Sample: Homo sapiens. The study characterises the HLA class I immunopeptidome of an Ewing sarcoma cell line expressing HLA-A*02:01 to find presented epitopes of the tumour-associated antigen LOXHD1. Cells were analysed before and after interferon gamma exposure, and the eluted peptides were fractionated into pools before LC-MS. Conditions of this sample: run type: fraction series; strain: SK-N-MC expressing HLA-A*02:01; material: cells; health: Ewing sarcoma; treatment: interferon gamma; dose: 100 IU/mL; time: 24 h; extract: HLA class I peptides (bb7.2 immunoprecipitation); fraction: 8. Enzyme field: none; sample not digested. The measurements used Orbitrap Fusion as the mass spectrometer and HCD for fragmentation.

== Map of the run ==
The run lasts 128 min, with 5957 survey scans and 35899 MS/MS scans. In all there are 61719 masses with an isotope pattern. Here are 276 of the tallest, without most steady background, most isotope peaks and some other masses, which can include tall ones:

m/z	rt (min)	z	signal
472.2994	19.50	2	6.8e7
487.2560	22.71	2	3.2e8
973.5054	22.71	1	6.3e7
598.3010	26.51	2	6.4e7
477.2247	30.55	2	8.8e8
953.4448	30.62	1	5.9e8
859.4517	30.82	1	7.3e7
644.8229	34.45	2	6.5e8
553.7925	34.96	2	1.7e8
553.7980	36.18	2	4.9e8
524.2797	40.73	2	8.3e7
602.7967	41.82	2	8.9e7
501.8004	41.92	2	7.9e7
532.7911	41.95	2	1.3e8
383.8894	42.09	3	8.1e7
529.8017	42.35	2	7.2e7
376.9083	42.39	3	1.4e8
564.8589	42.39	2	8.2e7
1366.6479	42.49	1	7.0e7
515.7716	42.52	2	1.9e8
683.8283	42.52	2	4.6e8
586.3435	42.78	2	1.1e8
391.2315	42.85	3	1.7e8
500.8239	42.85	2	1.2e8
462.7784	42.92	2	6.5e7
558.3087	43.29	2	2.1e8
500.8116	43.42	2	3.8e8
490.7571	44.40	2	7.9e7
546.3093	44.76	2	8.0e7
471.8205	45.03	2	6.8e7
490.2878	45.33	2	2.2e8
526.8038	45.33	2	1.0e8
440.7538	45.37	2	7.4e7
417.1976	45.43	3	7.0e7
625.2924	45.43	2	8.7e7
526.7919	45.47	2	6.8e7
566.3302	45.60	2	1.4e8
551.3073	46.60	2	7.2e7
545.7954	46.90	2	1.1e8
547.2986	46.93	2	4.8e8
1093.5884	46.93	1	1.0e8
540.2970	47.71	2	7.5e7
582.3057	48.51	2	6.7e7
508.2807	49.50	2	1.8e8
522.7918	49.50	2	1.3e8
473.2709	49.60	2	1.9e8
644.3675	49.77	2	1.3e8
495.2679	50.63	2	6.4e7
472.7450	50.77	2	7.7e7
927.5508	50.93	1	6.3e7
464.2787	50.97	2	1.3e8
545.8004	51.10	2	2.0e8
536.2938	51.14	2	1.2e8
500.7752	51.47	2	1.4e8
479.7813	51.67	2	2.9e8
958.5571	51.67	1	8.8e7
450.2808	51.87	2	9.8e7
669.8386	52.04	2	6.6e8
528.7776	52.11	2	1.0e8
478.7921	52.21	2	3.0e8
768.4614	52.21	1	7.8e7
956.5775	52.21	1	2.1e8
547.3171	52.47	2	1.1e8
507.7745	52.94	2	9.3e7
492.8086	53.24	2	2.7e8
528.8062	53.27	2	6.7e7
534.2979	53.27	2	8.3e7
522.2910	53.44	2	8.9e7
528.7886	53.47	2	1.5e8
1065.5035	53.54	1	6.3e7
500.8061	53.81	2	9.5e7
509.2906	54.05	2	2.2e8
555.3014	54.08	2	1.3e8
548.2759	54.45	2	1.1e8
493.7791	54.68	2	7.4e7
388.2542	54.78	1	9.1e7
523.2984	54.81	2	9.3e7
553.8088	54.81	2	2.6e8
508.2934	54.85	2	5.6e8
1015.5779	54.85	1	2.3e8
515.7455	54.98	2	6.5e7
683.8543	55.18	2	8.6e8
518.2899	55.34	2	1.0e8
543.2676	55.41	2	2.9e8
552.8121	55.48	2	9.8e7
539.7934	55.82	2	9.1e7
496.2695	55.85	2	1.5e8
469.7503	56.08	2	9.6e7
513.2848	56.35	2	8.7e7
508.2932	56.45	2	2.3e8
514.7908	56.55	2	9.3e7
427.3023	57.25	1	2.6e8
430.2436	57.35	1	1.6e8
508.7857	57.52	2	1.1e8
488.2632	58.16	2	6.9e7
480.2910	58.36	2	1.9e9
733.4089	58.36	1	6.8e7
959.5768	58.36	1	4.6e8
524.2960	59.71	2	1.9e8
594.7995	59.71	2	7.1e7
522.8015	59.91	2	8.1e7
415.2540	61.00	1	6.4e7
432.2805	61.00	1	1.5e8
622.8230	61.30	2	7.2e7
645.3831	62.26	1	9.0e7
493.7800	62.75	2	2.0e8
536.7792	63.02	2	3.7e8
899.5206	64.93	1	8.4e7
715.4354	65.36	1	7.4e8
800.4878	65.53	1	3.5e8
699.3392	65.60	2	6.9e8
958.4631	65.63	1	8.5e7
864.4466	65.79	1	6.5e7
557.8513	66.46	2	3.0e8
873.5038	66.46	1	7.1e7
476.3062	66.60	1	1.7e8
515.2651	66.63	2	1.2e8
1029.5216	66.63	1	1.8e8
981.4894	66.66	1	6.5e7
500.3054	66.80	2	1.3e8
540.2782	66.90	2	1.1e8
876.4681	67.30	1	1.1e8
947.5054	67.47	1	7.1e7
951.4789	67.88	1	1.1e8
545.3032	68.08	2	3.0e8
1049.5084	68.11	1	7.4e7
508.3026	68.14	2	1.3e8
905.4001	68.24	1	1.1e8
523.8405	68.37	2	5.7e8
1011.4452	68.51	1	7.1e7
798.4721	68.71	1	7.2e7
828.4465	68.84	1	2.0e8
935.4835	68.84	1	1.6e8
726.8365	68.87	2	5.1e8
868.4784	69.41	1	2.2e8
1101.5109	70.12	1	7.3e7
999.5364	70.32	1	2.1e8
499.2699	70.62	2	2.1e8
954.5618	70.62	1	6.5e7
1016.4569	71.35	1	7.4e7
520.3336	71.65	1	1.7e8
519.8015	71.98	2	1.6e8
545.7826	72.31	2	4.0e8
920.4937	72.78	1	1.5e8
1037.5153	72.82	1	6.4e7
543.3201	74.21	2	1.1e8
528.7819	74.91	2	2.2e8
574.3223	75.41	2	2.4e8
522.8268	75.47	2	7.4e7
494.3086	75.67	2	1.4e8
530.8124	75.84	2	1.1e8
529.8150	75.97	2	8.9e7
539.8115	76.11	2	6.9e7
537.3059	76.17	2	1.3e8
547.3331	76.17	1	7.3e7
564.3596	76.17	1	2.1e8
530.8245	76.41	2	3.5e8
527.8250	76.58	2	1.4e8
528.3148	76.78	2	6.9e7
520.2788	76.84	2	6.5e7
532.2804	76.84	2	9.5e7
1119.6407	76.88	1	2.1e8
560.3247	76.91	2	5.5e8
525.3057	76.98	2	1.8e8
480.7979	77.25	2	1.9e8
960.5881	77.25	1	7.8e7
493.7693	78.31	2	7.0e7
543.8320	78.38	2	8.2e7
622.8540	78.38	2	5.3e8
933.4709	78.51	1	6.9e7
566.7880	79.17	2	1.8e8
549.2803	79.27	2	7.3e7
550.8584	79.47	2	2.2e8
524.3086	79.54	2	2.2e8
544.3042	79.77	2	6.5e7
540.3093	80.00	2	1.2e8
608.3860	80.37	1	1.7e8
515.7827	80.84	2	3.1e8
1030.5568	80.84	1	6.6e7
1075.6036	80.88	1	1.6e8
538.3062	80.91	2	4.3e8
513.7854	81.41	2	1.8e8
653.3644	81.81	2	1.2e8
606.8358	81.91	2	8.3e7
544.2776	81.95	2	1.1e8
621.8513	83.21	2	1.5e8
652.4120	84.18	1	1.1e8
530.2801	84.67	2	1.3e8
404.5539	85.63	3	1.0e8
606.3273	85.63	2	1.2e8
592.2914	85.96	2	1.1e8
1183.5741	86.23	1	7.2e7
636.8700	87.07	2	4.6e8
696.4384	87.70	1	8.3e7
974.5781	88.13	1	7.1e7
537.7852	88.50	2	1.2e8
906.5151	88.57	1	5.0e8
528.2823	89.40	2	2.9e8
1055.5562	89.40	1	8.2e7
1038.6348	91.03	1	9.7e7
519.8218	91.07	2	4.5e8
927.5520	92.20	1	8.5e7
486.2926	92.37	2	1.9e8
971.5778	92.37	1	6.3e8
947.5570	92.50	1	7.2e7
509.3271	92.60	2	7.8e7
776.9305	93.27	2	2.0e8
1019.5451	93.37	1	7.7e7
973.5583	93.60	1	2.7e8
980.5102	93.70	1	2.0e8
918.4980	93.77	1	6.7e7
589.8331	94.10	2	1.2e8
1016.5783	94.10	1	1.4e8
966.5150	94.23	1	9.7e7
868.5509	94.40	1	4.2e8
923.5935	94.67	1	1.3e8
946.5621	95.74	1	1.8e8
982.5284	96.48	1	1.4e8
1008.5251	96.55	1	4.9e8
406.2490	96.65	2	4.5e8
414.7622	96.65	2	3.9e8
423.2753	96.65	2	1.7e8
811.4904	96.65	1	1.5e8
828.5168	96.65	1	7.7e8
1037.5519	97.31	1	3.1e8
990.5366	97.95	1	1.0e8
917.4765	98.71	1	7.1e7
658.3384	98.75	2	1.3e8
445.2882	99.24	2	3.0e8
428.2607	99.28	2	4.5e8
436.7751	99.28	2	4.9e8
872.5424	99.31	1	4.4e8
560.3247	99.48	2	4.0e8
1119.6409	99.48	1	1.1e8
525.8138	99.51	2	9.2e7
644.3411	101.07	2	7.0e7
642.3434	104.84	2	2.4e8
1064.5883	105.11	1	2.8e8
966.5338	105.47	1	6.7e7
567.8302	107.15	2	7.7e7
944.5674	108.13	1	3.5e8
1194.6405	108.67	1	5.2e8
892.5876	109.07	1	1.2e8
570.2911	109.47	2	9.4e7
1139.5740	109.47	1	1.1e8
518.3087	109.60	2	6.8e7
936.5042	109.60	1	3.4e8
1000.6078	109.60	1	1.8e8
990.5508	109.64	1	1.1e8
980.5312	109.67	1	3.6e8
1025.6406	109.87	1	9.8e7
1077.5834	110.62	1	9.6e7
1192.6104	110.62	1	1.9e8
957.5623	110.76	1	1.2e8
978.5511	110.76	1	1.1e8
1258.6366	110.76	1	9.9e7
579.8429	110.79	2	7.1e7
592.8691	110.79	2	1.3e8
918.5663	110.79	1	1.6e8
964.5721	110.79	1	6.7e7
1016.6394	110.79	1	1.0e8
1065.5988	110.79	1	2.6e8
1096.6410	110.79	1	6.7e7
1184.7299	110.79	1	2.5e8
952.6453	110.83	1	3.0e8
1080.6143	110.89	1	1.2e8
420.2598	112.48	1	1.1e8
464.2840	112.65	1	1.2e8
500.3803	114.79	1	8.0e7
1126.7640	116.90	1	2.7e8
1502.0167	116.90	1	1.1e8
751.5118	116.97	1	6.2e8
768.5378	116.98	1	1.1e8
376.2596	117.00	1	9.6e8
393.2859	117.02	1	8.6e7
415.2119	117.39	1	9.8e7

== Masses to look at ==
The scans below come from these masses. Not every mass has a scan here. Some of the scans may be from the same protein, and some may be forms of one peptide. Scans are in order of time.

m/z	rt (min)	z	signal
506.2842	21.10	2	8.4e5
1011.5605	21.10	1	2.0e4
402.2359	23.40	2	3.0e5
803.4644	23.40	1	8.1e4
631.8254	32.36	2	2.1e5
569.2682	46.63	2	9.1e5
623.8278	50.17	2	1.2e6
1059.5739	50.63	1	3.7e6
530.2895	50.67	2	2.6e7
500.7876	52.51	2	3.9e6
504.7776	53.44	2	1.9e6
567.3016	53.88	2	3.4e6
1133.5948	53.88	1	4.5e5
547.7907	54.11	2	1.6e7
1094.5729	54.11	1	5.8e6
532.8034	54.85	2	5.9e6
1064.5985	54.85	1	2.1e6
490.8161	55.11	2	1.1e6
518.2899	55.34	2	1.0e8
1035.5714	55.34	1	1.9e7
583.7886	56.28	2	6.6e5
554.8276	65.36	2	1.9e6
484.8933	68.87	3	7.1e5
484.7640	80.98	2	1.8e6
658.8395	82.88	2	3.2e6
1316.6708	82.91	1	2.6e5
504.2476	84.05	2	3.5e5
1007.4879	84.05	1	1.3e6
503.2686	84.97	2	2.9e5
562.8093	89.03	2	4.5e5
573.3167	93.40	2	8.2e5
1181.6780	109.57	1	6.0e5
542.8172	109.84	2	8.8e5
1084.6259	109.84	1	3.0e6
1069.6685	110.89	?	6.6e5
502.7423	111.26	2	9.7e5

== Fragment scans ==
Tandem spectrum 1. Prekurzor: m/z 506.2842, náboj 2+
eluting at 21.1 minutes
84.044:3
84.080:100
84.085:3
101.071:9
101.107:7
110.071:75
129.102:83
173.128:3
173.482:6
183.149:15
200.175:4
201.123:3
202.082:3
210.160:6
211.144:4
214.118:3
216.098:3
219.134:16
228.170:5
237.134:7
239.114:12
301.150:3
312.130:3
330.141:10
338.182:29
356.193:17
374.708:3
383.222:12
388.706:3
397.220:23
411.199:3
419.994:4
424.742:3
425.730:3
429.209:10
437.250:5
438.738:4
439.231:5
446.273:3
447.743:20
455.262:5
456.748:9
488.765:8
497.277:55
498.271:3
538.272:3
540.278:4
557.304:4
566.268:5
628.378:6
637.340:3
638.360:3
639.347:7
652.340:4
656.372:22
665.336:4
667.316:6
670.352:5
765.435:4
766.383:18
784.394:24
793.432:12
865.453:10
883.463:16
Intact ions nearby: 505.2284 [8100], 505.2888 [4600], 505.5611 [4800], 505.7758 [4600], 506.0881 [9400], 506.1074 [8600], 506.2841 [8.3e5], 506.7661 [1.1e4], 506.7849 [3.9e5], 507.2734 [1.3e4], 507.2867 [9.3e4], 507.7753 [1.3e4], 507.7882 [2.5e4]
Peak annotations:
219.13  y2 +TV
356.19  y3 +H
455.26  y4 +V
670.35  y6 +SQ
784.39  y7 +N
883.46  y8 +V
228.17  b2 +KV
557.30  b5 +NSQ
656.37  b6 +V
793.43  b7 +H
397.22  b7 2+
447.74  b8 2+ +T
201.12  y2-H2O
338.18  y3-H2O
437.25  y4-H2O
652.34  y6-H2O
766.38  y7-H2O
865.45  y8-H2O
210.16  b2-H2O
211.14  b2-NH3
540.28  b5-NH3
638.36  b6-H2O
639.35  b6-NH3
388.71  b7-NH3 2+
438.74  b8-H2O 2+
439.23  b8-NH3 2+
101.11  a1
200.18  a2
628.38  a6
765.44  a7
497.28  p-H2O 2+
202.08  internal-NS
214.12  internal-VN
216.10  internal-SQ
237.13  internal-VH
239.11  internal-HT
301.15  internal-VNS
312.13  internal-NSQ-H2O
330.14  internal-NSQ
429.21  internal-VNSQ
84.04  Q-NH3 immonium
84.08  K-NH3 immonium
101.07  Q immonium
110.07  H immonium
Peptide: KVNSQVHTV
P(correct): 99%

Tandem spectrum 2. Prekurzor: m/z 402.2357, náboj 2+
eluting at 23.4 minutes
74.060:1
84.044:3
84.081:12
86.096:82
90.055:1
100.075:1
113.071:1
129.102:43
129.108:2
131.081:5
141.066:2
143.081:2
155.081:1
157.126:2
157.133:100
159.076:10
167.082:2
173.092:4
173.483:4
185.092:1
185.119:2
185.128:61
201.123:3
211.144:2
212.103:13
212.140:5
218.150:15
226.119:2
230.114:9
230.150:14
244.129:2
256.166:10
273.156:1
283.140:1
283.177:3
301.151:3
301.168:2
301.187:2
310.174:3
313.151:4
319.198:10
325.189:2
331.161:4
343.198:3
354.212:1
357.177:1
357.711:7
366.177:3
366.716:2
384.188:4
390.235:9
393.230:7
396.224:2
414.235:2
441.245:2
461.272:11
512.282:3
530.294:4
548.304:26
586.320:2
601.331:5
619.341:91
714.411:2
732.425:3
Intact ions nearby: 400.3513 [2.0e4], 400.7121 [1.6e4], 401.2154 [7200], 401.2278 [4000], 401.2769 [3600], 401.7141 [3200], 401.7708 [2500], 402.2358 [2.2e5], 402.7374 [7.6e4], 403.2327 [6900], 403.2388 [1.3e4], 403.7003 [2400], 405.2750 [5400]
Peak annotations:
90.06  y1 +A
218.15  y2 +K
319.20  y3 +T
390.24  y4 +A
461.27  y5 +A
548.30  y6 +S
619.34  y7 +A
310.17  y7 2+
732.43  y8 +L
366.72  y8 2+
185.13  b2 +AL
256.17  b3 +A
343.20  b4 +S
414.24  b5 +A
586.32  b7 +AT
714.41  b8 +K
357.71  b8 2+
201.12  y2-NH3
301.19  y3-H2O
530.29  y6-H2O
601.33  y7-H2O
301.17  y7-H2O 2+
325.19  b4-H2O
396.22  b5-H2O
157.13  a2
393.23  p-H2O 2+
131.08  internal-AS-CO
141.07  internal-AS-H2O
143.08  internal-AA
155.08  internal-AT-H2O
159.08  internal-AS
173.09  internal-AT
212.10  internal-ASA-H2O
212.14  internal-TK-H2O
226.12  internal-AAT-H2O
230.11  internal-ASA
230.15  internal-TK
244.13  internal-AAT
301.15  internal-ASAA
331.16  internal-SAAT
74.06  T immonium
84.08  K-NH3 immonium
86.10  L/I immonium
Peptide: ALASAATKA
P(correct): 99%

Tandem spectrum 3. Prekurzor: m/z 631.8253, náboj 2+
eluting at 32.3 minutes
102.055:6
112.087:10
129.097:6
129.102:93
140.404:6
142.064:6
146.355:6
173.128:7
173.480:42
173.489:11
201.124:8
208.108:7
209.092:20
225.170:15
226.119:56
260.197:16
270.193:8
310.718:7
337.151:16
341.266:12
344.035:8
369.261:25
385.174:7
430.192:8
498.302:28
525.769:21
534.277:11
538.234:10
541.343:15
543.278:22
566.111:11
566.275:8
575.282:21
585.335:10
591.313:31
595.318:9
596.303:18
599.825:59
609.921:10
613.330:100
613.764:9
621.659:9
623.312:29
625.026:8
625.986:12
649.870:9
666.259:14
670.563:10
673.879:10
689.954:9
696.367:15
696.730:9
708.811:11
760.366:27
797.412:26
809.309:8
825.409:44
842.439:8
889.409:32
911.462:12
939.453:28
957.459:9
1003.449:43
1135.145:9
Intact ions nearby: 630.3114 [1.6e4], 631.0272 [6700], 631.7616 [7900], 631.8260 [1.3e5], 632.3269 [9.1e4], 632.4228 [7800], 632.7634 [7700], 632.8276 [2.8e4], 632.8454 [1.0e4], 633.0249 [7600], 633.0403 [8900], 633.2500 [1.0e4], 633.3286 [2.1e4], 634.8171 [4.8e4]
Peak annotations:
260.20  y2 +KI
270.19  b2 +RL
369.26  b3 +V
498.30  b4 +E
613.33  b5 +D
760.37  b6 +M[Oxidation]
889.41  b7 +E
1003.45  b8 +N
566.28  b9 2+ +K
595.32  b5-H2O
596.30  b5-NH3
696.37  b6-CH4SO
825.41  b7-CH4SO
939.45  b8-CH4SO
341.27  a3
585.34  a5
599.83  p-CH4SO 2+
623.31  p-NH3 2+
102.06  E immonium
112.09  R-NH3 immonium
Peptide: RLVEDM[Oxidation]ENKI
P(correct): 99%

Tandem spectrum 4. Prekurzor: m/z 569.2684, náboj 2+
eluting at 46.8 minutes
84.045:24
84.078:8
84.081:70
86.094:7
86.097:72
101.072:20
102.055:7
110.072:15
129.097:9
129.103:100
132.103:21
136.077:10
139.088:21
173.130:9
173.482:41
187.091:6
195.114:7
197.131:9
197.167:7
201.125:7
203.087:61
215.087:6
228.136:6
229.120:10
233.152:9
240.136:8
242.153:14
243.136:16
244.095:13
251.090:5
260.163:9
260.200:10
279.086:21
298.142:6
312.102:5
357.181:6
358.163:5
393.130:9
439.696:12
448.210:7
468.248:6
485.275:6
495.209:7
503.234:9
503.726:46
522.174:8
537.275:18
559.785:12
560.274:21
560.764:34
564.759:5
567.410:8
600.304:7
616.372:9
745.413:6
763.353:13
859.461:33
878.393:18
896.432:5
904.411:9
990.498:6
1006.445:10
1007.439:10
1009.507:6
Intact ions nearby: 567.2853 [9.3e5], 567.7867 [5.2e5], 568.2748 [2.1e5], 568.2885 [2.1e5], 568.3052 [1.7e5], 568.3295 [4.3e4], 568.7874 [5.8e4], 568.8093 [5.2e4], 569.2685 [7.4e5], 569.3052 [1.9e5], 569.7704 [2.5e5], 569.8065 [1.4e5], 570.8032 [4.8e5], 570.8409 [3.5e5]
Peak annotations:
132.10  y1 +L
260.16  y2 +Q
616.37  y5 +KLD
745.41  y6 +E
859.46  y7 +N
990.50  y8 +M
279.09  b2 +M[Oxidation]M
393.13  b3 +N
522.17  b4 +E
763.35  b6 +KL
439.70  b7 2+ +D
1006.45  b8 +Q
503.73  b8 2+
242.15  y2-H2O
243.14  y2-NH3
357.18  y3-H2O
358.16  y3-NH3
215.09  b2-CH4SO
495.21  b8-NH3 2+
251.09  a2
537.28  p-CH4SO 2+
560.27  p-H2O 2+
560.76  p-NH3 2+
485.28  internal-NEKL
503.23  internal-MNEK
84.05  E-H2O immonium
84.08  K-NH3 immonium
86.10  L/I immonium
101.07  Q immonium
102.06  E immonium
Peptide: M[Oxidation]MNEKLDQL
P(correct): 90%
Other possibilities: MM[Oxidation]NEKLDQL, 10%
The peaks do not settle the modification site.

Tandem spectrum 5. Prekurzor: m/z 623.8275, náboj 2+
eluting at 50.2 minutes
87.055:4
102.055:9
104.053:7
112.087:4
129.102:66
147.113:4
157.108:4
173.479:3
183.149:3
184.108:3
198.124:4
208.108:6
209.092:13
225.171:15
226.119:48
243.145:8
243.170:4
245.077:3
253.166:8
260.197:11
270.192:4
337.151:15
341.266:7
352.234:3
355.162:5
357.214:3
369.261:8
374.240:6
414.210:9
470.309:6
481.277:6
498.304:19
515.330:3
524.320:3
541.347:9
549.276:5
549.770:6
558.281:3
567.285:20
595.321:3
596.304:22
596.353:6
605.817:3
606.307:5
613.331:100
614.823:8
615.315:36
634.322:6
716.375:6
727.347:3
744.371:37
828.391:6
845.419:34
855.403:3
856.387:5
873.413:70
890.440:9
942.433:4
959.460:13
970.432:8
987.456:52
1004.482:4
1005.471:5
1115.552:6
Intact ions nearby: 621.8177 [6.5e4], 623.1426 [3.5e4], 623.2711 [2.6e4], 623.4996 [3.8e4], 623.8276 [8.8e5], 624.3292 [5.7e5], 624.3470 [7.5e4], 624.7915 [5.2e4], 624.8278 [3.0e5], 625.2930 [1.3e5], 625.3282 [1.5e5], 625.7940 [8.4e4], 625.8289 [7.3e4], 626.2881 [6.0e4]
Relative to scan 3, this peptide measures about 16.00 Da lighter. Recurring here: scan 3's b2, b3, b4, b5 and y2. Moved by the same mass, divided by the ion's charge: scan 3's b6 to 744.37, b7 to 873.41, b8 to 987.46, b9 2+ to 558.28.
Peak annotations:
260.20  y2 +KI
374.24  y3 +N
634.32  y5 +ME
270.19  b2 +RL
369.26  b3 +V
498.30  b4 +E
613.33  b5 +D
744.37  b6 +M
873.41  b7 +E
987.46  b8 +N
1115.55  b9 +K
558.28  b9 2+
243.17  y2-NH3
357.21  y3-NH3
253.17  b2-NH3
352.23  b3-NH3
481.28  b4-NH3
595.32  b5-H2O
596.30  b5-NH3
727.35  b6-NH3
855.40  b7-H2O
856.39  b7-NH3
970.43  b8-NH3
549.28  b9-H2O 2+
549.77  b9-NH3 2+
341.27  a3
470.31  a4
716.38  a6
845.42  a7
959.46  a8
614.82  p-H2O 2+
615.32  p-NH3 2+
243.15  internal-NK
245.08  internal-ED
87.06  N immonium
102.06  E immonium
104.05  M immonium
112.09  R-NH3 immonium
Peptide: RLVEDMENKI
P(correct): 99%

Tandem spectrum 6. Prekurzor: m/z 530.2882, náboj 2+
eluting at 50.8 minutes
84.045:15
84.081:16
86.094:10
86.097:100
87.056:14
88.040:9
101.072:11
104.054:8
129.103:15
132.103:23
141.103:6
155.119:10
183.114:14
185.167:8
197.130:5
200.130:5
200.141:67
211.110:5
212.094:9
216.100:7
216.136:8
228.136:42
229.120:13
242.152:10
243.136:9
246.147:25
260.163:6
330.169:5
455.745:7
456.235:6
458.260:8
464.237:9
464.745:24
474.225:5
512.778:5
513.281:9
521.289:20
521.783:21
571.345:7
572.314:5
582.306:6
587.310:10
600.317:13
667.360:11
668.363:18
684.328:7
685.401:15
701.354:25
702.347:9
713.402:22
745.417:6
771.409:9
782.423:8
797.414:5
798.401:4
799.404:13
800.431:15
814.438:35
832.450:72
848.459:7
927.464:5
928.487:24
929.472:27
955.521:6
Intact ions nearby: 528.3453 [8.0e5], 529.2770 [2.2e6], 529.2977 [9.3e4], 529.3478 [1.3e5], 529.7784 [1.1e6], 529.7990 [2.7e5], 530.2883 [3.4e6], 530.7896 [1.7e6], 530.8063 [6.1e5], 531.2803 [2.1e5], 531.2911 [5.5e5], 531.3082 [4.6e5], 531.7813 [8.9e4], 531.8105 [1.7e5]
Peak annotations:
132.10  y1 +L
246.15  y2 +N
745.42  y6
832.45  y7 +S
228.14  b2 +NL
572.31  b5 +SKE
701.35  b6 +E
814.44  b7 +I
928.49  b8 +N
464.75  b8 2+
229.12  y2-NH3
211.11  b2-NH3
684.33  b6-NH3
797.41  b7-NH3
455.75  b8-H2O 2+
456.24  b8-NH3 2+
87.06  a1
200.14  a2
521.29  p-H2O 2+
521.78  p-NH3 2+
216.14  internal-SK
243.14  internal-EI
474.23  internal-SKEE
84.05  E-H2O immonium
84.08  K-NH3 immonium
86.10  L/I immonium
Peptide: NLSKEEINL
P(correct): 99%
Probable second peptide in the scan: RINESLSQL (2+), giving y2 260.16, b4 513.28, b5 600.32, b6 713.40, b7 800.43

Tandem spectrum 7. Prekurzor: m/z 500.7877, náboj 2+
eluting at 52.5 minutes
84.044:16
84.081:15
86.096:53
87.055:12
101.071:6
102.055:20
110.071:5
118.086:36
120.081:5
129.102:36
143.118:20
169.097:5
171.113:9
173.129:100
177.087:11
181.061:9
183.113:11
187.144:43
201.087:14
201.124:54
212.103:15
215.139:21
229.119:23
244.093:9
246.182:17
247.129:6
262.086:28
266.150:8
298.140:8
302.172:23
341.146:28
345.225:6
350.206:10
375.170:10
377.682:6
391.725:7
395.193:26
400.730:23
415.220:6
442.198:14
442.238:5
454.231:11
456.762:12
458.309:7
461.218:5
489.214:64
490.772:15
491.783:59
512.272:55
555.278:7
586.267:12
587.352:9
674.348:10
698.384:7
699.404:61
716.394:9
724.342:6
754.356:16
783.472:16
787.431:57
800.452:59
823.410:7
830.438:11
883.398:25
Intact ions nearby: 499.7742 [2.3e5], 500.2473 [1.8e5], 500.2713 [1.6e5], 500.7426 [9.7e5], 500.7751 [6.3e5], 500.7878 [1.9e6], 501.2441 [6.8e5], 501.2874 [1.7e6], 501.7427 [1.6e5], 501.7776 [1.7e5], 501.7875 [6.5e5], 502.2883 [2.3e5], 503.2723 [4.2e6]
Peak annotations:
118.09  y1 +V
246.18  y2 +K
699.40  y6
350.21  y6 2+
800.45  y7 +T
400.73  y7 2+
201.12  b2 +SL
302.17  b3 +T
391.73  y7-H2O 2+
183.11  b2-H2O
173.13  a2
491.78  p-H2O 2+
341.15  internal-PNE
454.23  internal-PNEI
84.04  E-H2O immonium
84.08  K-NH3 immonium
86.10  L/I immonium
87.06  N immonium
102.06  E immonium
Peptide: SLTPNEIKV
P(correct): 70%
Probable second peptide in the scan: NM[Oxidation]LNPPAEV (2+), giving y2 247.13, b2 262.09, b3 375.17, y4 415.22, b4 489.21, y5 512.27, b5 586.27, b7 754.36, b8 883.40

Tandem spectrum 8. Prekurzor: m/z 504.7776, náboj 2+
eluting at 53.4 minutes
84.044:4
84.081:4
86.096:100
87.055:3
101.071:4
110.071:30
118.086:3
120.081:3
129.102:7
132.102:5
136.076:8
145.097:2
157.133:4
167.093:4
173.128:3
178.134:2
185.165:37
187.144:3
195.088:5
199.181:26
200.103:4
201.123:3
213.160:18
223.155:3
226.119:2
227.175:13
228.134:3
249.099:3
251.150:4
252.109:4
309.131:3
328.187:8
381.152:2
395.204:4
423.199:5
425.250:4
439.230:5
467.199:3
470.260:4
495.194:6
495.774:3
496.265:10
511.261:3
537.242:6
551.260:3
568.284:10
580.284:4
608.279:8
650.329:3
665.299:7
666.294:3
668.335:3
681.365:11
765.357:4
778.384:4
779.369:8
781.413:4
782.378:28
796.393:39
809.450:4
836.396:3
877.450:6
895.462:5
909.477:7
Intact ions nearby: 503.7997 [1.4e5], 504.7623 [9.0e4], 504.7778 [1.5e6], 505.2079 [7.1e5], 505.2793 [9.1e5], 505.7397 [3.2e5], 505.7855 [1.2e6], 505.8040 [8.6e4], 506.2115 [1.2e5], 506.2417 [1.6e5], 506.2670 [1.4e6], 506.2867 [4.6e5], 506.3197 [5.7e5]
Peak annotations:
132.10  y1 +I
511.26  y4 +HNQ
568.28  y5 +G
681.37  y6 +I
796.39  y7 +D
909.48  y8 +L
213.16  b2 +VL
328.19  b3 +D
877.45  b8
439.23  b8 2+
551.26  y5-NH3
778.38  y7-H2O
779.37  y7-NH3
185.17  a2
495.77  p-H2O 2+
496.27  p-NH3 2+
167.09  internal-GH-CO
195.09  internal-GH
252.11  internal-HN
309.13  internal-GHN
423.20  internal-DIGH
84.04  Q-NH3 immonium
86.10  L/I immonium
87.06  N immonium
101.07  Q immonium
110.07  H immonium
Peptide: VLDIGHNQI
P(correct): 98%

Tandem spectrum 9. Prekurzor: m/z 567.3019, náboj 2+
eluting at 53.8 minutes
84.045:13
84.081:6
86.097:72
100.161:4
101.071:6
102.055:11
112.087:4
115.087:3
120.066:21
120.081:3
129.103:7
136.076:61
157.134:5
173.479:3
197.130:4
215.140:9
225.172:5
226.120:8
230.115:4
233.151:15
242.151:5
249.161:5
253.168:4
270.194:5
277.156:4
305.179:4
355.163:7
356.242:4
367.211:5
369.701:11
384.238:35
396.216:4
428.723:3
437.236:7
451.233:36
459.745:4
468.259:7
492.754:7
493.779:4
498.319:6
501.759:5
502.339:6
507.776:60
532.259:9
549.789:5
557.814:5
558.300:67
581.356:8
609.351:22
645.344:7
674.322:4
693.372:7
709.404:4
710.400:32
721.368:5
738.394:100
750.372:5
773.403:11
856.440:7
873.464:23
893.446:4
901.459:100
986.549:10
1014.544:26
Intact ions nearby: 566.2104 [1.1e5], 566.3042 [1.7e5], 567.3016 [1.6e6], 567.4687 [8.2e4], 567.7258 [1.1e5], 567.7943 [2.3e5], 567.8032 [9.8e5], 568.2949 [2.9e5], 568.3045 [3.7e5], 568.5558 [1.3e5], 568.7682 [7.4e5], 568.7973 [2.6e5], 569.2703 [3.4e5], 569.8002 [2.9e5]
Peak annotations:
120.07  y1 +T
233.15  y2 +L
396.22  y3 +Y
750.37  y6 +PQE
270.19  b2 +RL
384.24  b3 +N
609.35  b5 +PQ
305.18  b5 2+
738.39  b6 +E
369.70  b6 2+
901.46  b7 +Y
451.23  b7 2+
1014.54  b8 +L
507.78  b8 2+
102.06  y1-H2O
215.14  y2-H2O
253.17  b2-NH3
367.21  b3-NH3
721.37  b6-NH3
356.24  a3
581.36  a5
710.40  a6
873.46  a7
986.55  a8
558.30  p-H2O 2+
226.12  internal-PQ
249.16  internal-YL-CO
277.16  internal-YL
355.16  internal-PQE
84.05  E-H2O immonium
86.10  L/I immonium
101.07  Q immonium
112.09  R-NH3 immonium
136.08  Y immonium
Peptide: RLNPQEYLT
P(correct): 99%

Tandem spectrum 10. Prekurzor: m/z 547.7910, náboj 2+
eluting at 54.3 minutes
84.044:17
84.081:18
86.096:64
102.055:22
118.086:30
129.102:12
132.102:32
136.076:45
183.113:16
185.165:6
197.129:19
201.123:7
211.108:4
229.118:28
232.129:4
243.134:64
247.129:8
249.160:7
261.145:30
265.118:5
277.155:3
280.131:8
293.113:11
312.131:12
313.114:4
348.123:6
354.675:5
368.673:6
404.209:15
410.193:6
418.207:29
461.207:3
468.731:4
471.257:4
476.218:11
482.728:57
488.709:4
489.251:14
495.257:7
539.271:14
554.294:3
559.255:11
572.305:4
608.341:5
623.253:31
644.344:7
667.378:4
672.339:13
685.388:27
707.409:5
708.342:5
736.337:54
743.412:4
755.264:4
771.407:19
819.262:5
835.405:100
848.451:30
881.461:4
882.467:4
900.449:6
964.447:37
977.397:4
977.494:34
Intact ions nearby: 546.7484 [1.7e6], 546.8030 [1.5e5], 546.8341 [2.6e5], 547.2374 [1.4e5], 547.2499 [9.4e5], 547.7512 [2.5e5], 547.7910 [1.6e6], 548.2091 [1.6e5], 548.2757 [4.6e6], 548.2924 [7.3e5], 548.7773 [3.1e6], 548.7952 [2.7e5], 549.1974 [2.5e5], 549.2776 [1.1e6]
Peak annotations:
118.09  y1 +V
247.13  y2 +E
410.19  y3 +Y
471.26  b4
572.31  b5 +T
685.39  b6 +I
848.45  b7 +Y
977.49  b8 +E
489.25  b8 2+
229.12  y2-H2O
554.29  b5-H2O
667.38  b6-H2O
539.27  p-NH3 2+
84.04  E-H2O immonium
84.08  K-NH3 immonium
86.10  L/I immonium
102.06  E immonium
136.08  Y immonium
Peptide: KINDTIYEV
P(correct): 99%

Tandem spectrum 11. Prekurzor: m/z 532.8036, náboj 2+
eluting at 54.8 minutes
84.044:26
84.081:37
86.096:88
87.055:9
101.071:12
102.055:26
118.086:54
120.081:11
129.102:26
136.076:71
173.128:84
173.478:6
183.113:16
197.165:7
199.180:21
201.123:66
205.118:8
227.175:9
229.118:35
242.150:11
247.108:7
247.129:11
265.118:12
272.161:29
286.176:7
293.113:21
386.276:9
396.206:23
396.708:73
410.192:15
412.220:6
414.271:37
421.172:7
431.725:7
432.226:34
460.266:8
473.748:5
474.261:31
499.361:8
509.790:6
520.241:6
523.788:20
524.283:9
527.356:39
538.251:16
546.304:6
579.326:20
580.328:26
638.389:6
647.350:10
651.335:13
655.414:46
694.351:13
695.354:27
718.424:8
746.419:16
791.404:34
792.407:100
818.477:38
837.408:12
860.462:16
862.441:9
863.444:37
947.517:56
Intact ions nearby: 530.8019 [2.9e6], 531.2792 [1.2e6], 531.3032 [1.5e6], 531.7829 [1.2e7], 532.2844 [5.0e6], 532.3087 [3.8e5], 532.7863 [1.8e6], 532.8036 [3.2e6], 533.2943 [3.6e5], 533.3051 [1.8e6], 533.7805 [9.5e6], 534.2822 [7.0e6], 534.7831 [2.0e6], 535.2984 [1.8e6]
Peak annotations:
118.09  y1 +V
247.13  y2 +E
410.19  y3 +Y
538.25  y4 +Q
651.34  y5 +I
414.27  b4
527.36  b5 +I
655.41  b6 +Q
818.48  b7 +Y
947.52  b8 +E
474.26  b8 2+
229.12  y2-H2O
520.24  y4-H2O
638.39  b6-NH3
386.28  a4
499.36  a5
286.18  internal-TAI
421.17  internal-QYE
84.04  E-H2O immonium
84.08  K-NH3 immonium
86.10  L/I immonium
101.07  Q immonium
102.06  E immonium
136.08  Y immonium
Peptide: KTAIIQYEV
P(correct): 99%
Probable second peptide in the scan: RIFETVNSV (2+), giving y2 205.12, b4 546.30, b5 647.35, b6 746.42, b7 860.46

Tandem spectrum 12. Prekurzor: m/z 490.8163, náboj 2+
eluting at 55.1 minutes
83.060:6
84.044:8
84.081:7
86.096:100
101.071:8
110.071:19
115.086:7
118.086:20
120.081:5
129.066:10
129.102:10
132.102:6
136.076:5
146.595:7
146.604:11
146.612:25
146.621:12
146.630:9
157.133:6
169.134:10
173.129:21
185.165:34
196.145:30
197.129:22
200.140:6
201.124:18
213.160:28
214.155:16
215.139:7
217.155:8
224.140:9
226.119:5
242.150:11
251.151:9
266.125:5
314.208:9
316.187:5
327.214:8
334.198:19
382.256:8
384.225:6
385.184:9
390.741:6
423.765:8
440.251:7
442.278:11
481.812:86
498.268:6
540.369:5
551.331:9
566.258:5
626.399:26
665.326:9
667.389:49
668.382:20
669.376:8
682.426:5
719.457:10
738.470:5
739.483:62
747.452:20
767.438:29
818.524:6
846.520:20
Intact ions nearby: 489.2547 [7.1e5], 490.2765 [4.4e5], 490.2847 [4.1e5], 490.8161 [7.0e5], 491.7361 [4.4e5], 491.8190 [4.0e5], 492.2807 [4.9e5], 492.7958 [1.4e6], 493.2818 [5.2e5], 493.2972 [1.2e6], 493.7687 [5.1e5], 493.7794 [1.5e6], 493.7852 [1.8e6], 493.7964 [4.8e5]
Peak annotations:
118.09  y1 +V
217.16  y2 +V
626.40  y6
739.48  y7 +I
242.15  b2 +QI
224.14  b2-H2O
551.33  b5-NH3
747.45  b7-NH3
846.52  b8-NH3
423.77  b8-NH3 2+
101.07  a1
214.16  a2
481.81  p-H2O 2+
169.13  internal-PV-CO
197.13  internal-PV
327.21  internal-IGR
84.04  Q-NH3 immonium
86.10  L/I immonium
Peptide: QIIGRPVVV
P(correct): 99%

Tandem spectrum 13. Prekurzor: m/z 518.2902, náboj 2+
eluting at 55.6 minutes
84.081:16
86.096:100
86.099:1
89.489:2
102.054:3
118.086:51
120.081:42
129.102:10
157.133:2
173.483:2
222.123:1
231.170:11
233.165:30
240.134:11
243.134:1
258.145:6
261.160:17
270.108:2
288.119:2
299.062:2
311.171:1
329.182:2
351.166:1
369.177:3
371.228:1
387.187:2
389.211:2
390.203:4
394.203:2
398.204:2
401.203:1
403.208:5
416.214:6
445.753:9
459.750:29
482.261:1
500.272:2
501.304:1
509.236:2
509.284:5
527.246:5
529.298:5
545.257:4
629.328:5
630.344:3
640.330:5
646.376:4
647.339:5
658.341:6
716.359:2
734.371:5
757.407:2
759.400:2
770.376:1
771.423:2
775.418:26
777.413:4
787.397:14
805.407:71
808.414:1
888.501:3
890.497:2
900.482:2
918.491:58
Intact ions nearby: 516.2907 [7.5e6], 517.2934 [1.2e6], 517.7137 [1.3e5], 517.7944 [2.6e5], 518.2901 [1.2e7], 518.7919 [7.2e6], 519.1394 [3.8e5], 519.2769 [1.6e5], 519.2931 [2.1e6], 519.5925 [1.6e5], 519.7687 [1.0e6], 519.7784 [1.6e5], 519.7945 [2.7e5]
Peak annotations:
118.09  y1 +V
231.17  y2 +I
646.38  y6
775.42  y7 +E
888.50  y8 +L
261.16  b2 +FL
390.20  b3 +E
647.34  b5 +KE
734.37  b6 +S
805.41  b7 +A
403.21  b7 2+
918.49  b8 +I
459.75  b8 2+
371.23  y4-H2O
500.27  y5-H2O
757.41  y7-H2O
629.33  b5-H2O
716.36  b6-H2O
787.40  b7-H2O
394.20  b7-H2O 2+
900.48  b8-H2O
233.17  a2
777.41  a7
890.50  a8
509.28  p-H2O 2+
240.13  internal-EK-H2O
243.13  internal-LE
258.15  internal-EK
270.11  internal-ESA-H2O
288.12  internal-ESA
369.18  internal-EKE-H2O
387.19  internal-EKE
401.20  internal-ESAI
416.21  internal-KESA
84.08  K-NH3 immonium
86.10  L/I immonium
102.05  E immonium
120.08  F immonium
Peptide: FLEKESAIV
P(correct): 99%

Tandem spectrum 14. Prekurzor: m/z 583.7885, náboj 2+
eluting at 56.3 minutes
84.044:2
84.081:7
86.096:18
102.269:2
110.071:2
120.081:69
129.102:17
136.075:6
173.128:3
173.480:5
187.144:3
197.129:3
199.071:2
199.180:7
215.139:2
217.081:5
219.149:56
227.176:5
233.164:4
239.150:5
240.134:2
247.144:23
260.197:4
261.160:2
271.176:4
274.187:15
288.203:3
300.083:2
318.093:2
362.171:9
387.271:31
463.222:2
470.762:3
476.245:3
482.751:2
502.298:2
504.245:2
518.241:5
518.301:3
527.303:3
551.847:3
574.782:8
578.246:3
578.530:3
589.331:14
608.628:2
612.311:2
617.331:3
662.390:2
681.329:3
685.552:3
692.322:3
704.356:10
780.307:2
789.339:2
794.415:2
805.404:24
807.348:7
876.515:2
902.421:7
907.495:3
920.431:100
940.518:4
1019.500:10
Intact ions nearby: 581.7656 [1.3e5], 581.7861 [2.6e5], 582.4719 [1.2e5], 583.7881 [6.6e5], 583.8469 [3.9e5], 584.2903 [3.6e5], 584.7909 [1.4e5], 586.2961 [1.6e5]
Peak annotations:
288.20  y2 +RL
387.27  y3 +V
502.30  y4 +D
589.33  y5 +S
704.36  y6 +D
805.40  y7 +T
920.43  y8 +D
1019.50  y9 +V
247.14  b2 +FV
362.17  b3 +D
463.22  b4 +T
578.25  b5 +D
780.31  b7 +SD
518.24  b9 2+ +VR
271.18  y2-NH3
902.42  y8-H2O
219.15  a2
574.78  p-H2O 2+
199.07  internal-DT-H2O
217.08  internal-DT
300.08  internal-DSD-H2O
318.09  internal-DSD
86.10  L/I immonium
120.08  F immonium
Peptide: FVDTDSDVRL
P(correct): 99%

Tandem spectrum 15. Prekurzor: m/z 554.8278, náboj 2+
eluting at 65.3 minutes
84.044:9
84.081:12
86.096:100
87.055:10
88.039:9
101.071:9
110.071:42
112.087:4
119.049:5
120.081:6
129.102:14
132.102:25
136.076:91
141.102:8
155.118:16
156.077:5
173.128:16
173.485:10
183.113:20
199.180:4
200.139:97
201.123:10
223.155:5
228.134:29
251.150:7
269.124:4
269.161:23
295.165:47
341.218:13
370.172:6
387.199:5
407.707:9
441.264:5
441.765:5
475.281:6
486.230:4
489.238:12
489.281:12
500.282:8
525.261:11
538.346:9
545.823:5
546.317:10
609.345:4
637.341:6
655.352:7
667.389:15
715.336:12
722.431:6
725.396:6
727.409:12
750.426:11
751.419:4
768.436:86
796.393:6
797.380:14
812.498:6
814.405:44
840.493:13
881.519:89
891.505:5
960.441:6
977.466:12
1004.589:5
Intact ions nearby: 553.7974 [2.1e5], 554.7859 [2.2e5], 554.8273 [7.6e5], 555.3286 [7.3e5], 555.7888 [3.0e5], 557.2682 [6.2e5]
Peak annotations:
132.10  y1 +L
269.16  y2 +H
538.35  y4 +RI
667.39  y5 +E
768.44  y6 +T
881.52  y7 +L
441.26  y7 2+
228.13  b2 +NL
341.22  b3 +L
727.41  b6 +TER
840.49  b7 +I
489.28  b8 2+ +H
251.15  y2-H2O
750.43  y6-H2O
87.06  a1
200.14  a2
812.50  a7
545.82  p-H2O 2+
546.32  p-NH3 2+
387.20  internal-TER
500.28  internal-LTER
84.04  E-H2O immonium
86.10  L/I immonium
110.07  H immonium
112.09  R-NH3 immonium
441.77  y7 2+ iso1
Peptide: NLLTERIHL
P(correct): 98%

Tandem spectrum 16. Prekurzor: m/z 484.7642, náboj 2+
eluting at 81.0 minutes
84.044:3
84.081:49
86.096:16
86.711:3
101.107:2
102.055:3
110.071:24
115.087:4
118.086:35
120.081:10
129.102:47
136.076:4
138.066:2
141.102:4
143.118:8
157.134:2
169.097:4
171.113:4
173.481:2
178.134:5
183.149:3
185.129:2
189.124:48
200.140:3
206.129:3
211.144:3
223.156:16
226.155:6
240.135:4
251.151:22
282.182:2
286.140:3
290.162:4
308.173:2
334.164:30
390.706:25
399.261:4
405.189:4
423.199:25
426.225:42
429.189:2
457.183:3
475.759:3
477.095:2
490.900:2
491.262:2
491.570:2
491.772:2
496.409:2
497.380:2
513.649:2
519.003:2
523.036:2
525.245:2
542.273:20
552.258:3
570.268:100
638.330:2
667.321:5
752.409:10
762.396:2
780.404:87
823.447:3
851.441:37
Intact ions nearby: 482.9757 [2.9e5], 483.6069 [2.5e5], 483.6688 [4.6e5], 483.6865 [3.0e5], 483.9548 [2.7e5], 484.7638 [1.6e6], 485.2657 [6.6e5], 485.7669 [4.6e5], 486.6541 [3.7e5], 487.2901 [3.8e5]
Peak annotations:
118.09  y1 +V
189.12  y2 +A
399.26  y4 +PL
251.15  b2 +HL
308.17  b3 +G
423.20  b4 +D
570.27  b5 +F
667.32  b6 +P
334.16  b6 2+
780.40  b7 +L
390.71  b7 2+
851.44  b8 +A
426.23  b8 2+
171.11  y2-H2O
290.16  b3-H2O
405.19  b4-H2O
552.26  b5-H2O
762.40  b7-H2O
223.16  a2
542.27  a5
752.41  a7
823.45  a8
475.76  p-H2O 2+
157.13  internal-LA-CO
183.15  internal-PL-CO
185.13  internal-LA
211.14  internal-PL
282.18  internal-PLA
286.14  internal-LGD
86.10  L/I immonium
110.07  H immonium
120.08  F immonium
Peptide: HLGDFPLAV
P(correct): 99%

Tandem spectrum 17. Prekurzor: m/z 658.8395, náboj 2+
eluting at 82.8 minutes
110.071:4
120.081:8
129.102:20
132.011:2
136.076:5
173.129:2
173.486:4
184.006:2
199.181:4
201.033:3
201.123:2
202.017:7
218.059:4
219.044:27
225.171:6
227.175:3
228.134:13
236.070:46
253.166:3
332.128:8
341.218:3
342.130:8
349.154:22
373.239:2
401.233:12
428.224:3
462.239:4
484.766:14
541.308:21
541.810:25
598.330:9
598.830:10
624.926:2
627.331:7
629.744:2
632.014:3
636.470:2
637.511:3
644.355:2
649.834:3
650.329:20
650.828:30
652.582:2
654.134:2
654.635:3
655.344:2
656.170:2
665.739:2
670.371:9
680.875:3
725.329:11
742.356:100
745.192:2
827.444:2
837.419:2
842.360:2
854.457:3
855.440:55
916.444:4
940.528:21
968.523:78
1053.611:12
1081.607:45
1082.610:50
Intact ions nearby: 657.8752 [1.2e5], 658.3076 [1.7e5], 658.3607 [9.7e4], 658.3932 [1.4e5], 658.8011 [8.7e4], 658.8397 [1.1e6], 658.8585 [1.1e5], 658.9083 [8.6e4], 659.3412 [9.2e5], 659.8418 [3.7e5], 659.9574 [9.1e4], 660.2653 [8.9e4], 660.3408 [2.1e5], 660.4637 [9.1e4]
Peak annotations:
236.07  y2 +NC
349.15  y3 +I
462.24  y4 +I
916.44  y8
401.23  b3 +RIM
627.33  b5 +PE
742.36  b6 +D
855.44  b7 +I
428.22  b7 2+
968.52  b8 +I
484.77  b8 2+
1081.61  b9 +I
541.31  b9 2+
598.33  b10 2+ +N
218.06  y2-H2O
219.04  y2-NH3
332.13  y3-NH3
253.17  b2-NH3
725.33  b6-NH3
373.24  a3
827.44  a7
940.53  a8
1053.61  a9
649.83  p-H2O 2+
650.33  p-NH3 2+
199.18  internal-II-CO
227.18  internal-II
228.13  internal-IN
341.22  internal-IIN
342.13  internal-PED
541.81  b9 2+ iso1
598.83  b10 2+ iso1
650.83  p-NH3 2+ iso1
1082.61  b9 iso1
Peptide: RIMPEDIIINC
P(correct): 98%

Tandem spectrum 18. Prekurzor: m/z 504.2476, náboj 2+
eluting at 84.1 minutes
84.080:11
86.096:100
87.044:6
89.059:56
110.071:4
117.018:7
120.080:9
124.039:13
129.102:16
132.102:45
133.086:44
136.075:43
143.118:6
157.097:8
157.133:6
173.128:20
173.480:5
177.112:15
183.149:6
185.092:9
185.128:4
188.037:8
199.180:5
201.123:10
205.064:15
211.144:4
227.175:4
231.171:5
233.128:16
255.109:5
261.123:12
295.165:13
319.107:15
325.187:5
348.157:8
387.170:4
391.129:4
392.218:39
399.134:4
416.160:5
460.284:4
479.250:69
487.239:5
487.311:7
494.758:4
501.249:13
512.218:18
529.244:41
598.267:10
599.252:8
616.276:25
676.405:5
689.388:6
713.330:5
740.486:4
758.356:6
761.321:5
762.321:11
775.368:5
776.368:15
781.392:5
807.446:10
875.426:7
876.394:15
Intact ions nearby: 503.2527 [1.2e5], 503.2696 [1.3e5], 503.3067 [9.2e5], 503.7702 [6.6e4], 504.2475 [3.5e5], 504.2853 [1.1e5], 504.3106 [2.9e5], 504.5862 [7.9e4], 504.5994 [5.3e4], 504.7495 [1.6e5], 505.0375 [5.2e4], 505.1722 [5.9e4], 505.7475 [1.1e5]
Peak annotations:
132.10  y1 +L
295.17  y2 +Y
392.22  y3 +P
479.25  y4 +S
689.39  y6 +PL
205.06  b2 +GM[Oxidation]
319.11  b3 +N
416.16  b4 +P
529.24  b5 +L
616.28  b6 +S
713.33  b7 +P
876.39  b8 +Y
255.11  b3-CH4SO
399.13  b4-NH3
512.22  b5-NH3
598.27  b6-H2O
599.25  b6-NH3
501.25  a5
157.10  internal-SP-CO
173.13  internal-LS-CO
183.15  internal-PL-CO
185.09  internal-SP
201.12  internal-LS
211.14  internal-PL
233.13  internal-PY-CO
261.12  internal-PY
325.19  internal-NPL
348.16  internal-SPY
86.10  L/I immonium
136.08  Y immonium
Peptide: GM[Oxidation]NPLSPYL
P(correct): 99%

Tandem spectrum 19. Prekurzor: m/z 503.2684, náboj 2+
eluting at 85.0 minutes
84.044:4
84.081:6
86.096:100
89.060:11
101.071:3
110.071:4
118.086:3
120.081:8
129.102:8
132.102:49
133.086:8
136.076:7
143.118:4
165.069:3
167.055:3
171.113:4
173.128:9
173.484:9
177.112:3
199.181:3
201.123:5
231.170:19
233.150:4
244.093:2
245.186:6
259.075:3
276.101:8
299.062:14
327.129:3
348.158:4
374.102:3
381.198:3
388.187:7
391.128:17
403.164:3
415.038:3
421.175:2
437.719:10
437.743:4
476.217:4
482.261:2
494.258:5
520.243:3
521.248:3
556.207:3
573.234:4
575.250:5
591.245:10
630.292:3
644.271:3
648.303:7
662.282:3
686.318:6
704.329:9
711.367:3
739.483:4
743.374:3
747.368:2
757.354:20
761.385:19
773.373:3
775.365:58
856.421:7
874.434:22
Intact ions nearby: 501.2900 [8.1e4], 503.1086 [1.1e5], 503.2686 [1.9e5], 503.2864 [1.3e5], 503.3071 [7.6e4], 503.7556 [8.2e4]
Peak annotations:
132.10  y1 +L
231.17  y2 +V
201.12  b2 +SI
348.16  b3 +M[Oxidation]
476.22  b4 +Q
591.25  b5 +D
704.33  b6 +L
775.37  b7 +A
874.43  b8 +V
573.23  b5-H2O
686.32  b6-H2O
711.37  b7-CH4SO
757.35  b7-H2O
856.42  b8-H2O
173.13  a2
747.37  a7
494.26  p-H2O 2+
143.12  internal-AV-CO
171.11  internal-AV
244.09  internal-QD
276.10  internal-M[Oxidation]Q
391.13  internal-M[Oxidation]QD
84.04  Q-NH3 immonium
86.10  L/I immonium
101.07  Q immonium
Peptide: SIM[Oxidation]QDLAVL
P(correct): 99%

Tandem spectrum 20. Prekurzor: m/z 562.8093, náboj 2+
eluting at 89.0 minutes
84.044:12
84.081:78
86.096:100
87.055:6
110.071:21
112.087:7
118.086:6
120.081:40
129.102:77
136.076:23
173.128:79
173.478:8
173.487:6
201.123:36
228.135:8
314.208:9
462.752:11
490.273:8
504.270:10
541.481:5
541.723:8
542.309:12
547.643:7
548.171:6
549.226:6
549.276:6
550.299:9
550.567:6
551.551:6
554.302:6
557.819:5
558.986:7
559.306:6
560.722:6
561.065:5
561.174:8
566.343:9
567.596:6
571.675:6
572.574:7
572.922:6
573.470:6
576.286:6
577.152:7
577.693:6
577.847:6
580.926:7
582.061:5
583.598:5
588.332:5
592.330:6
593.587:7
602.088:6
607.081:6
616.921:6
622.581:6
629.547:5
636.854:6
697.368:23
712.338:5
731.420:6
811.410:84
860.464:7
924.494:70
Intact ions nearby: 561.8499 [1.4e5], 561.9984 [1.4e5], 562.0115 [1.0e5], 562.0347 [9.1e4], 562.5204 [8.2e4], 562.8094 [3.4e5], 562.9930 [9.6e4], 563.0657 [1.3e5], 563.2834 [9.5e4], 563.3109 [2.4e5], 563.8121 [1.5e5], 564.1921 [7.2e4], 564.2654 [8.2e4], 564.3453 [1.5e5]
Peak annotations:
118.09  y1 +V
550.30  y4 +REF
697.37  y5 +F
811.41  y6 +N
924.49  y7 +I
462.75  y7 2+
201.12  b2 +SL
314.21  b3 +I
731.42  b6 +NFR
860.46  b7 +E
504.27  b8 2+ +F
173.13  a2
228.14  internal-IN
84.04  E-H2O immonium
86.10  L/I immonium
87.06  N immonium
112.09  R-NH3 immonium
120.08  F immonium
Peptide: SLINFREFV
P(correct): 99%

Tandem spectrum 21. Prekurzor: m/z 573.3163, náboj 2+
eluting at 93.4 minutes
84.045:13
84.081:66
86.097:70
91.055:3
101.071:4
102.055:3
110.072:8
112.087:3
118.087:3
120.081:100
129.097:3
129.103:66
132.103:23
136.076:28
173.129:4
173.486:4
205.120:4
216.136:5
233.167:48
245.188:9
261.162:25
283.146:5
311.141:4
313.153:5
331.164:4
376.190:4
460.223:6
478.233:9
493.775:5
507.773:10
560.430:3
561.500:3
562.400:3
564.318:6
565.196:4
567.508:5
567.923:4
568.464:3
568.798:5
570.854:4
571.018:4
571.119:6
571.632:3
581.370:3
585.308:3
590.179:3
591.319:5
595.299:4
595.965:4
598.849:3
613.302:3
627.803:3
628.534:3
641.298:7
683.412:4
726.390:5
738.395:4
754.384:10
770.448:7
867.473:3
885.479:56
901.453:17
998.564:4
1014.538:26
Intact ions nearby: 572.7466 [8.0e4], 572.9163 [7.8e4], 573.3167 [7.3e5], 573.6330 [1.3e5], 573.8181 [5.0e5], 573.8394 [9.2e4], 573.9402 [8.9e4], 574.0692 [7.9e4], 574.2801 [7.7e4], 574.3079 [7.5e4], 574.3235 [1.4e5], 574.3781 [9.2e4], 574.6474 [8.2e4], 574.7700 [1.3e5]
Peak annotations:
132.10  y1 +L
245.19  y2 +L
683.41  y5 +KFY
770.45  y6 +S
885.48  y7 +D
998.56  y8 +L
261.16  b2 +FL
376.19  b3 +D
591.32  b5 +SK
738.40  b6 +F
901.45  b7 +Y
1014.54  b8 +L
507.77  b8 2+
867.47  y7-H2O
233.17  a2
564.32  p-H2O 2+
216.14  internal-SK
283.15  internal-FY-CO
311.14  internal-FY
313.15  internal-DSK-H2O
331.16  internal-DSK
478.23  internal-DSKF
84.08  K-NH3 immonium
86.10  L/I immonium
120.08  F immonium
136.08  Y immonium
Peptide: FLDSKFYLL
P(correct): 99%

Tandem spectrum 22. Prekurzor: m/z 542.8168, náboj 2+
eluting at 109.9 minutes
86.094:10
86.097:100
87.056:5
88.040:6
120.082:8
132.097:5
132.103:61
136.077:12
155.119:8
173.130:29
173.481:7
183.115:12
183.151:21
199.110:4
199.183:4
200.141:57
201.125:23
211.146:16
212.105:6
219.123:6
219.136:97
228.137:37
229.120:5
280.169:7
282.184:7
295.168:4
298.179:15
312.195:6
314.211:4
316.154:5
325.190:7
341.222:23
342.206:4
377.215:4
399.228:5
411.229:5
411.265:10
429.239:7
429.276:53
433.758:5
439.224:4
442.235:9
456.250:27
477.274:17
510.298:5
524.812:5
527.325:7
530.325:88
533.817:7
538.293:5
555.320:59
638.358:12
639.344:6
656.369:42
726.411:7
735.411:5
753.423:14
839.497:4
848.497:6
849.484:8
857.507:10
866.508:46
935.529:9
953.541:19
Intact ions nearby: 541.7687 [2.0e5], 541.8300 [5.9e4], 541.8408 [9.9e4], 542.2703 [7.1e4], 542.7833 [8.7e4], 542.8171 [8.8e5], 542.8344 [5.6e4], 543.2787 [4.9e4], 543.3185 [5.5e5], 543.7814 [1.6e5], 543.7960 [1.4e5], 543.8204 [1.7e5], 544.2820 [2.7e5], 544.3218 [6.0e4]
Peak annotations:
132.10  y1 +L
219.14  y2 +S
429.28  y4 +PL
201.13  b2 +LS
429.24  b4 +EV
656.37  b6 +NI
753.42  b7 +P
866.51  b8 +L
953.54  b9 +S
314.21  y3-H2O
411.27  y4-H2O
183.12  b2-H2O
411.23  b4-H2O
638.36  b6-H2O
639.34  b6-NH3
735.41  b7-H2O
848.50  b8-H2O
849.48  b8-NH3
935.53  b9-H2O
173.13  a2
533.82  p-H2O 2+
183.15  internal-IP-CO
200.14  internal-NI-CO
211.15  internal-IP
228.14  internal-NI
229.12  internal-EV
280.17  internal-PLS-H2O
298.18  internal-PLS
316.15  internal-SEV
325.19  internal-NIP
456.25  internal-EVNI
86.10  L/I immonium
87.06  N immonium
Peptide: LSEVNIPLSL
P(correct): 85%

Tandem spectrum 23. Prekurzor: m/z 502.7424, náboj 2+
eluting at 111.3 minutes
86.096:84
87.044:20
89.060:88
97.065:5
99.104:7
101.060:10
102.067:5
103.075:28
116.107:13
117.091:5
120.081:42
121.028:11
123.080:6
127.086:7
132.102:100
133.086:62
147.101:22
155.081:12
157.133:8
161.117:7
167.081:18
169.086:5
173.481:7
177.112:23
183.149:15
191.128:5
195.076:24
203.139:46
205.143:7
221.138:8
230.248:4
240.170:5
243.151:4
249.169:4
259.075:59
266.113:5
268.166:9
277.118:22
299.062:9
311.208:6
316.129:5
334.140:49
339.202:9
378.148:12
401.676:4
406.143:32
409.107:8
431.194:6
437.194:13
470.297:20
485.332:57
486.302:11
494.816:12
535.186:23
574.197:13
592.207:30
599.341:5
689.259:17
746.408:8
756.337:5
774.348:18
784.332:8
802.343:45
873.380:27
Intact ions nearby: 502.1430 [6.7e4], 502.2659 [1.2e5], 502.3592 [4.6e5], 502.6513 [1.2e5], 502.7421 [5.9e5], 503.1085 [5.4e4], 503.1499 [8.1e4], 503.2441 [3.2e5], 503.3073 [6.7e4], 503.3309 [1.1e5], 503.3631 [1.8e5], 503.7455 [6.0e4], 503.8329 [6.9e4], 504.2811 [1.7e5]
Peak annotations:
132.10  y1 +L
203.14  y2 +A
470.30  y5 +GPL
599.34  y6 +E
746.41  y7 +F
259.08  b2 +[Gln->pyro-Glu]-QM[Oxidation]
406.14  b3 +F
535.19  b4 +E
592.21  b5 +G
689.26  b6 +P
802.34  b7 +L
873.38  b8 +A
195.08  b2-CH4SO
574.20  b5-H2O
784.33  b7-H2O
378.15  a3
774.35  a7
127.09  internal-GP-CO
155.08  internal-GP
268.17  internal-GPL
277.12  internal-FE
316.13  internal-FEG-H2O
334.14  internal-FEG
339.20  internal-GPLA
431.19  internal-FEGP
86.10  L/I immonium
120.08  F immonium
Peptide: [Gln->pyro-Glu]-QM[Oxidation]FEGPLAL
P(correct): 99%

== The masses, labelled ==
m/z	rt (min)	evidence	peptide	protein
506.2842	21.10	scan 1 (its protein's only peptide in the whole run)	KVNSQVHTV	TRMT9B (rests on one peptide)
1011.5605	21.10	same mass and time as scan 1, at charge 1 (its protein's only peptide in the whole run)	KVNSQVHTV	TRMT9B (rests on one peptide)
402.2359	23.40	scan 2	ALASAATKA	SMARCC1
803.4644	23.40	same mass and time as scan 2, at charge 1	ALASAATKA	SMARCC1
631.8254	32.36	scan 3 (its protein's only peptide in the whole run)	RLVEDM[Oxidation]ENKI	CAPZB (rests on one peptide)
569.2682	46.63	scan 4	M[Oxidation]MNEKLDQL (site uncertain)	HOOK1
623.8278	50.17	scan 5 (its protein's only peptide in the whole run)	RLVEDMENKI	CAPZB (rests on one peptide)
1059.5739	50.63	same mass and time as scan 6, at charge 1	NLSKEEINL	MCPH1
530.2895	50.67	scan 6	NLSKEEINL	MCPH1
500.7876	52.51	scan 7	SLTPNEIKV (uncertain)	MAP1B, if the peptide is right
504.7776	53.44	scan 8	VLDIGHNQI	PHLPP1
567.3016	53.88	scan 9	RLNPQEYLT	SMARCC1 (or a close relative)
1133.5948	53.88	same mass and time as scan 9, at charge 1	RLNPQEYLT	SMARCC1 (or a close relative)
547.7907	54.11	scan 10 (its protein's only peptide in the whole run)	KINDTIYEV	HELQ (rests on one peptide)
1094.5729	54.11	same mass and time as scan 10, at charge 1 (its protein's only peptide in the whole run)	KINDTIYEV	HELQ (rests on one peptide)
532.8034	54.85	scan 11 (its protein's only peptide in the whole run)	KTAIIQYEV	ZMYM1 (rests on one peptide)
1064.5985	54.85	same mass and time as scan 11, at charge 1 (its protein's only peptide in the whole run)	KTAIIQYEV	ZMYM1 (rests on one peptide)
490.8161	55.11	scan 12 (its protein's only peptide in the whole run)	QIIGRPVVV	LSM6 (rests on one peptide)
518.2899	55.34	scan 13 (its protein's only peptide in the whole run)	FLEKESAIV	NOSIP (rests on one peptide)
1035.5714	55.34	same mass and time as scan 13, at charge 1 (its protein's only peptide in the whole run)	FLEKESAIV	NOSIP (rests on one peptide)
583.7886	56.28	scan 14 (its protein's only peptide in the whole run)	FVDTDSDVRL	UCK1 (rests on one peptide)
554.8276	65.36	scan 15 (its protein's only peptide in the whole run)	NLLTERIHL	GGCT (rests on one peptide)
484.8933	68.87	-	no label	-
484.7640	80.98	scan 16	HLGDFPLAV	PHLPP1
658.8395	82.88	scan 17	RIMPEDIIINC	TOP1
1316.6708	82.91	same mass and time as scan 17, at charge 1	RIMPEDIIINC	TOP1
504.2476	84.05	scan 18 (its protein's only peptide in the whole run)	GM[Oxidation]NPLSPYL	TIMM23 (rests on one peptide)
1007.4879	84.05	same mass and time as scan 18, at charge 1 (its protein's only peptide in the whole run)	GM[Oxidation]NPLSPYL	TIMM23 (rests on one peptide)
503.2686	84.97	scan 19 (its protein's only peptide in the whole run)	SIM[Oxidation]QDLAVL	MAP3K2 (rests on one peptide)
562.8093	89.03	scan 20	SLINFREFV	TBC1D9
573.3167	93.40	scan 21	FLDSKFYLL	MAP1B
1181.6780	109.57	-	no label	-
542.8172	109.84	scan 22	LSEVNIPLSL	-
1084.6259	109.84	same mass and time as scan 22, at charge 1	LSEVNIPLSL	-
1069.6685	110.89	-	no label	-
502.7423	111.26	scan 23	[Gln->pyro-Glu]-QM[Oxidation]FEGPLAL	YRDC

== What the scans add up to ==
- Scans 2 and 9: 2 peptides of SWI/SNF complex subunit SMARCC1 (SMARCC1, Q92922). These scans cover residues 499-507 and 873-881 of its 1105 residues. 1 of the peptides could also come from a close relative.
- Scans 8 and 16: 2 peptides of PH domain leucine-rich repeat-containing protein phosphatase 1 (PHLPP1, O60346). These scans cover residues 702-710 and 921-929 of its 1717 residues.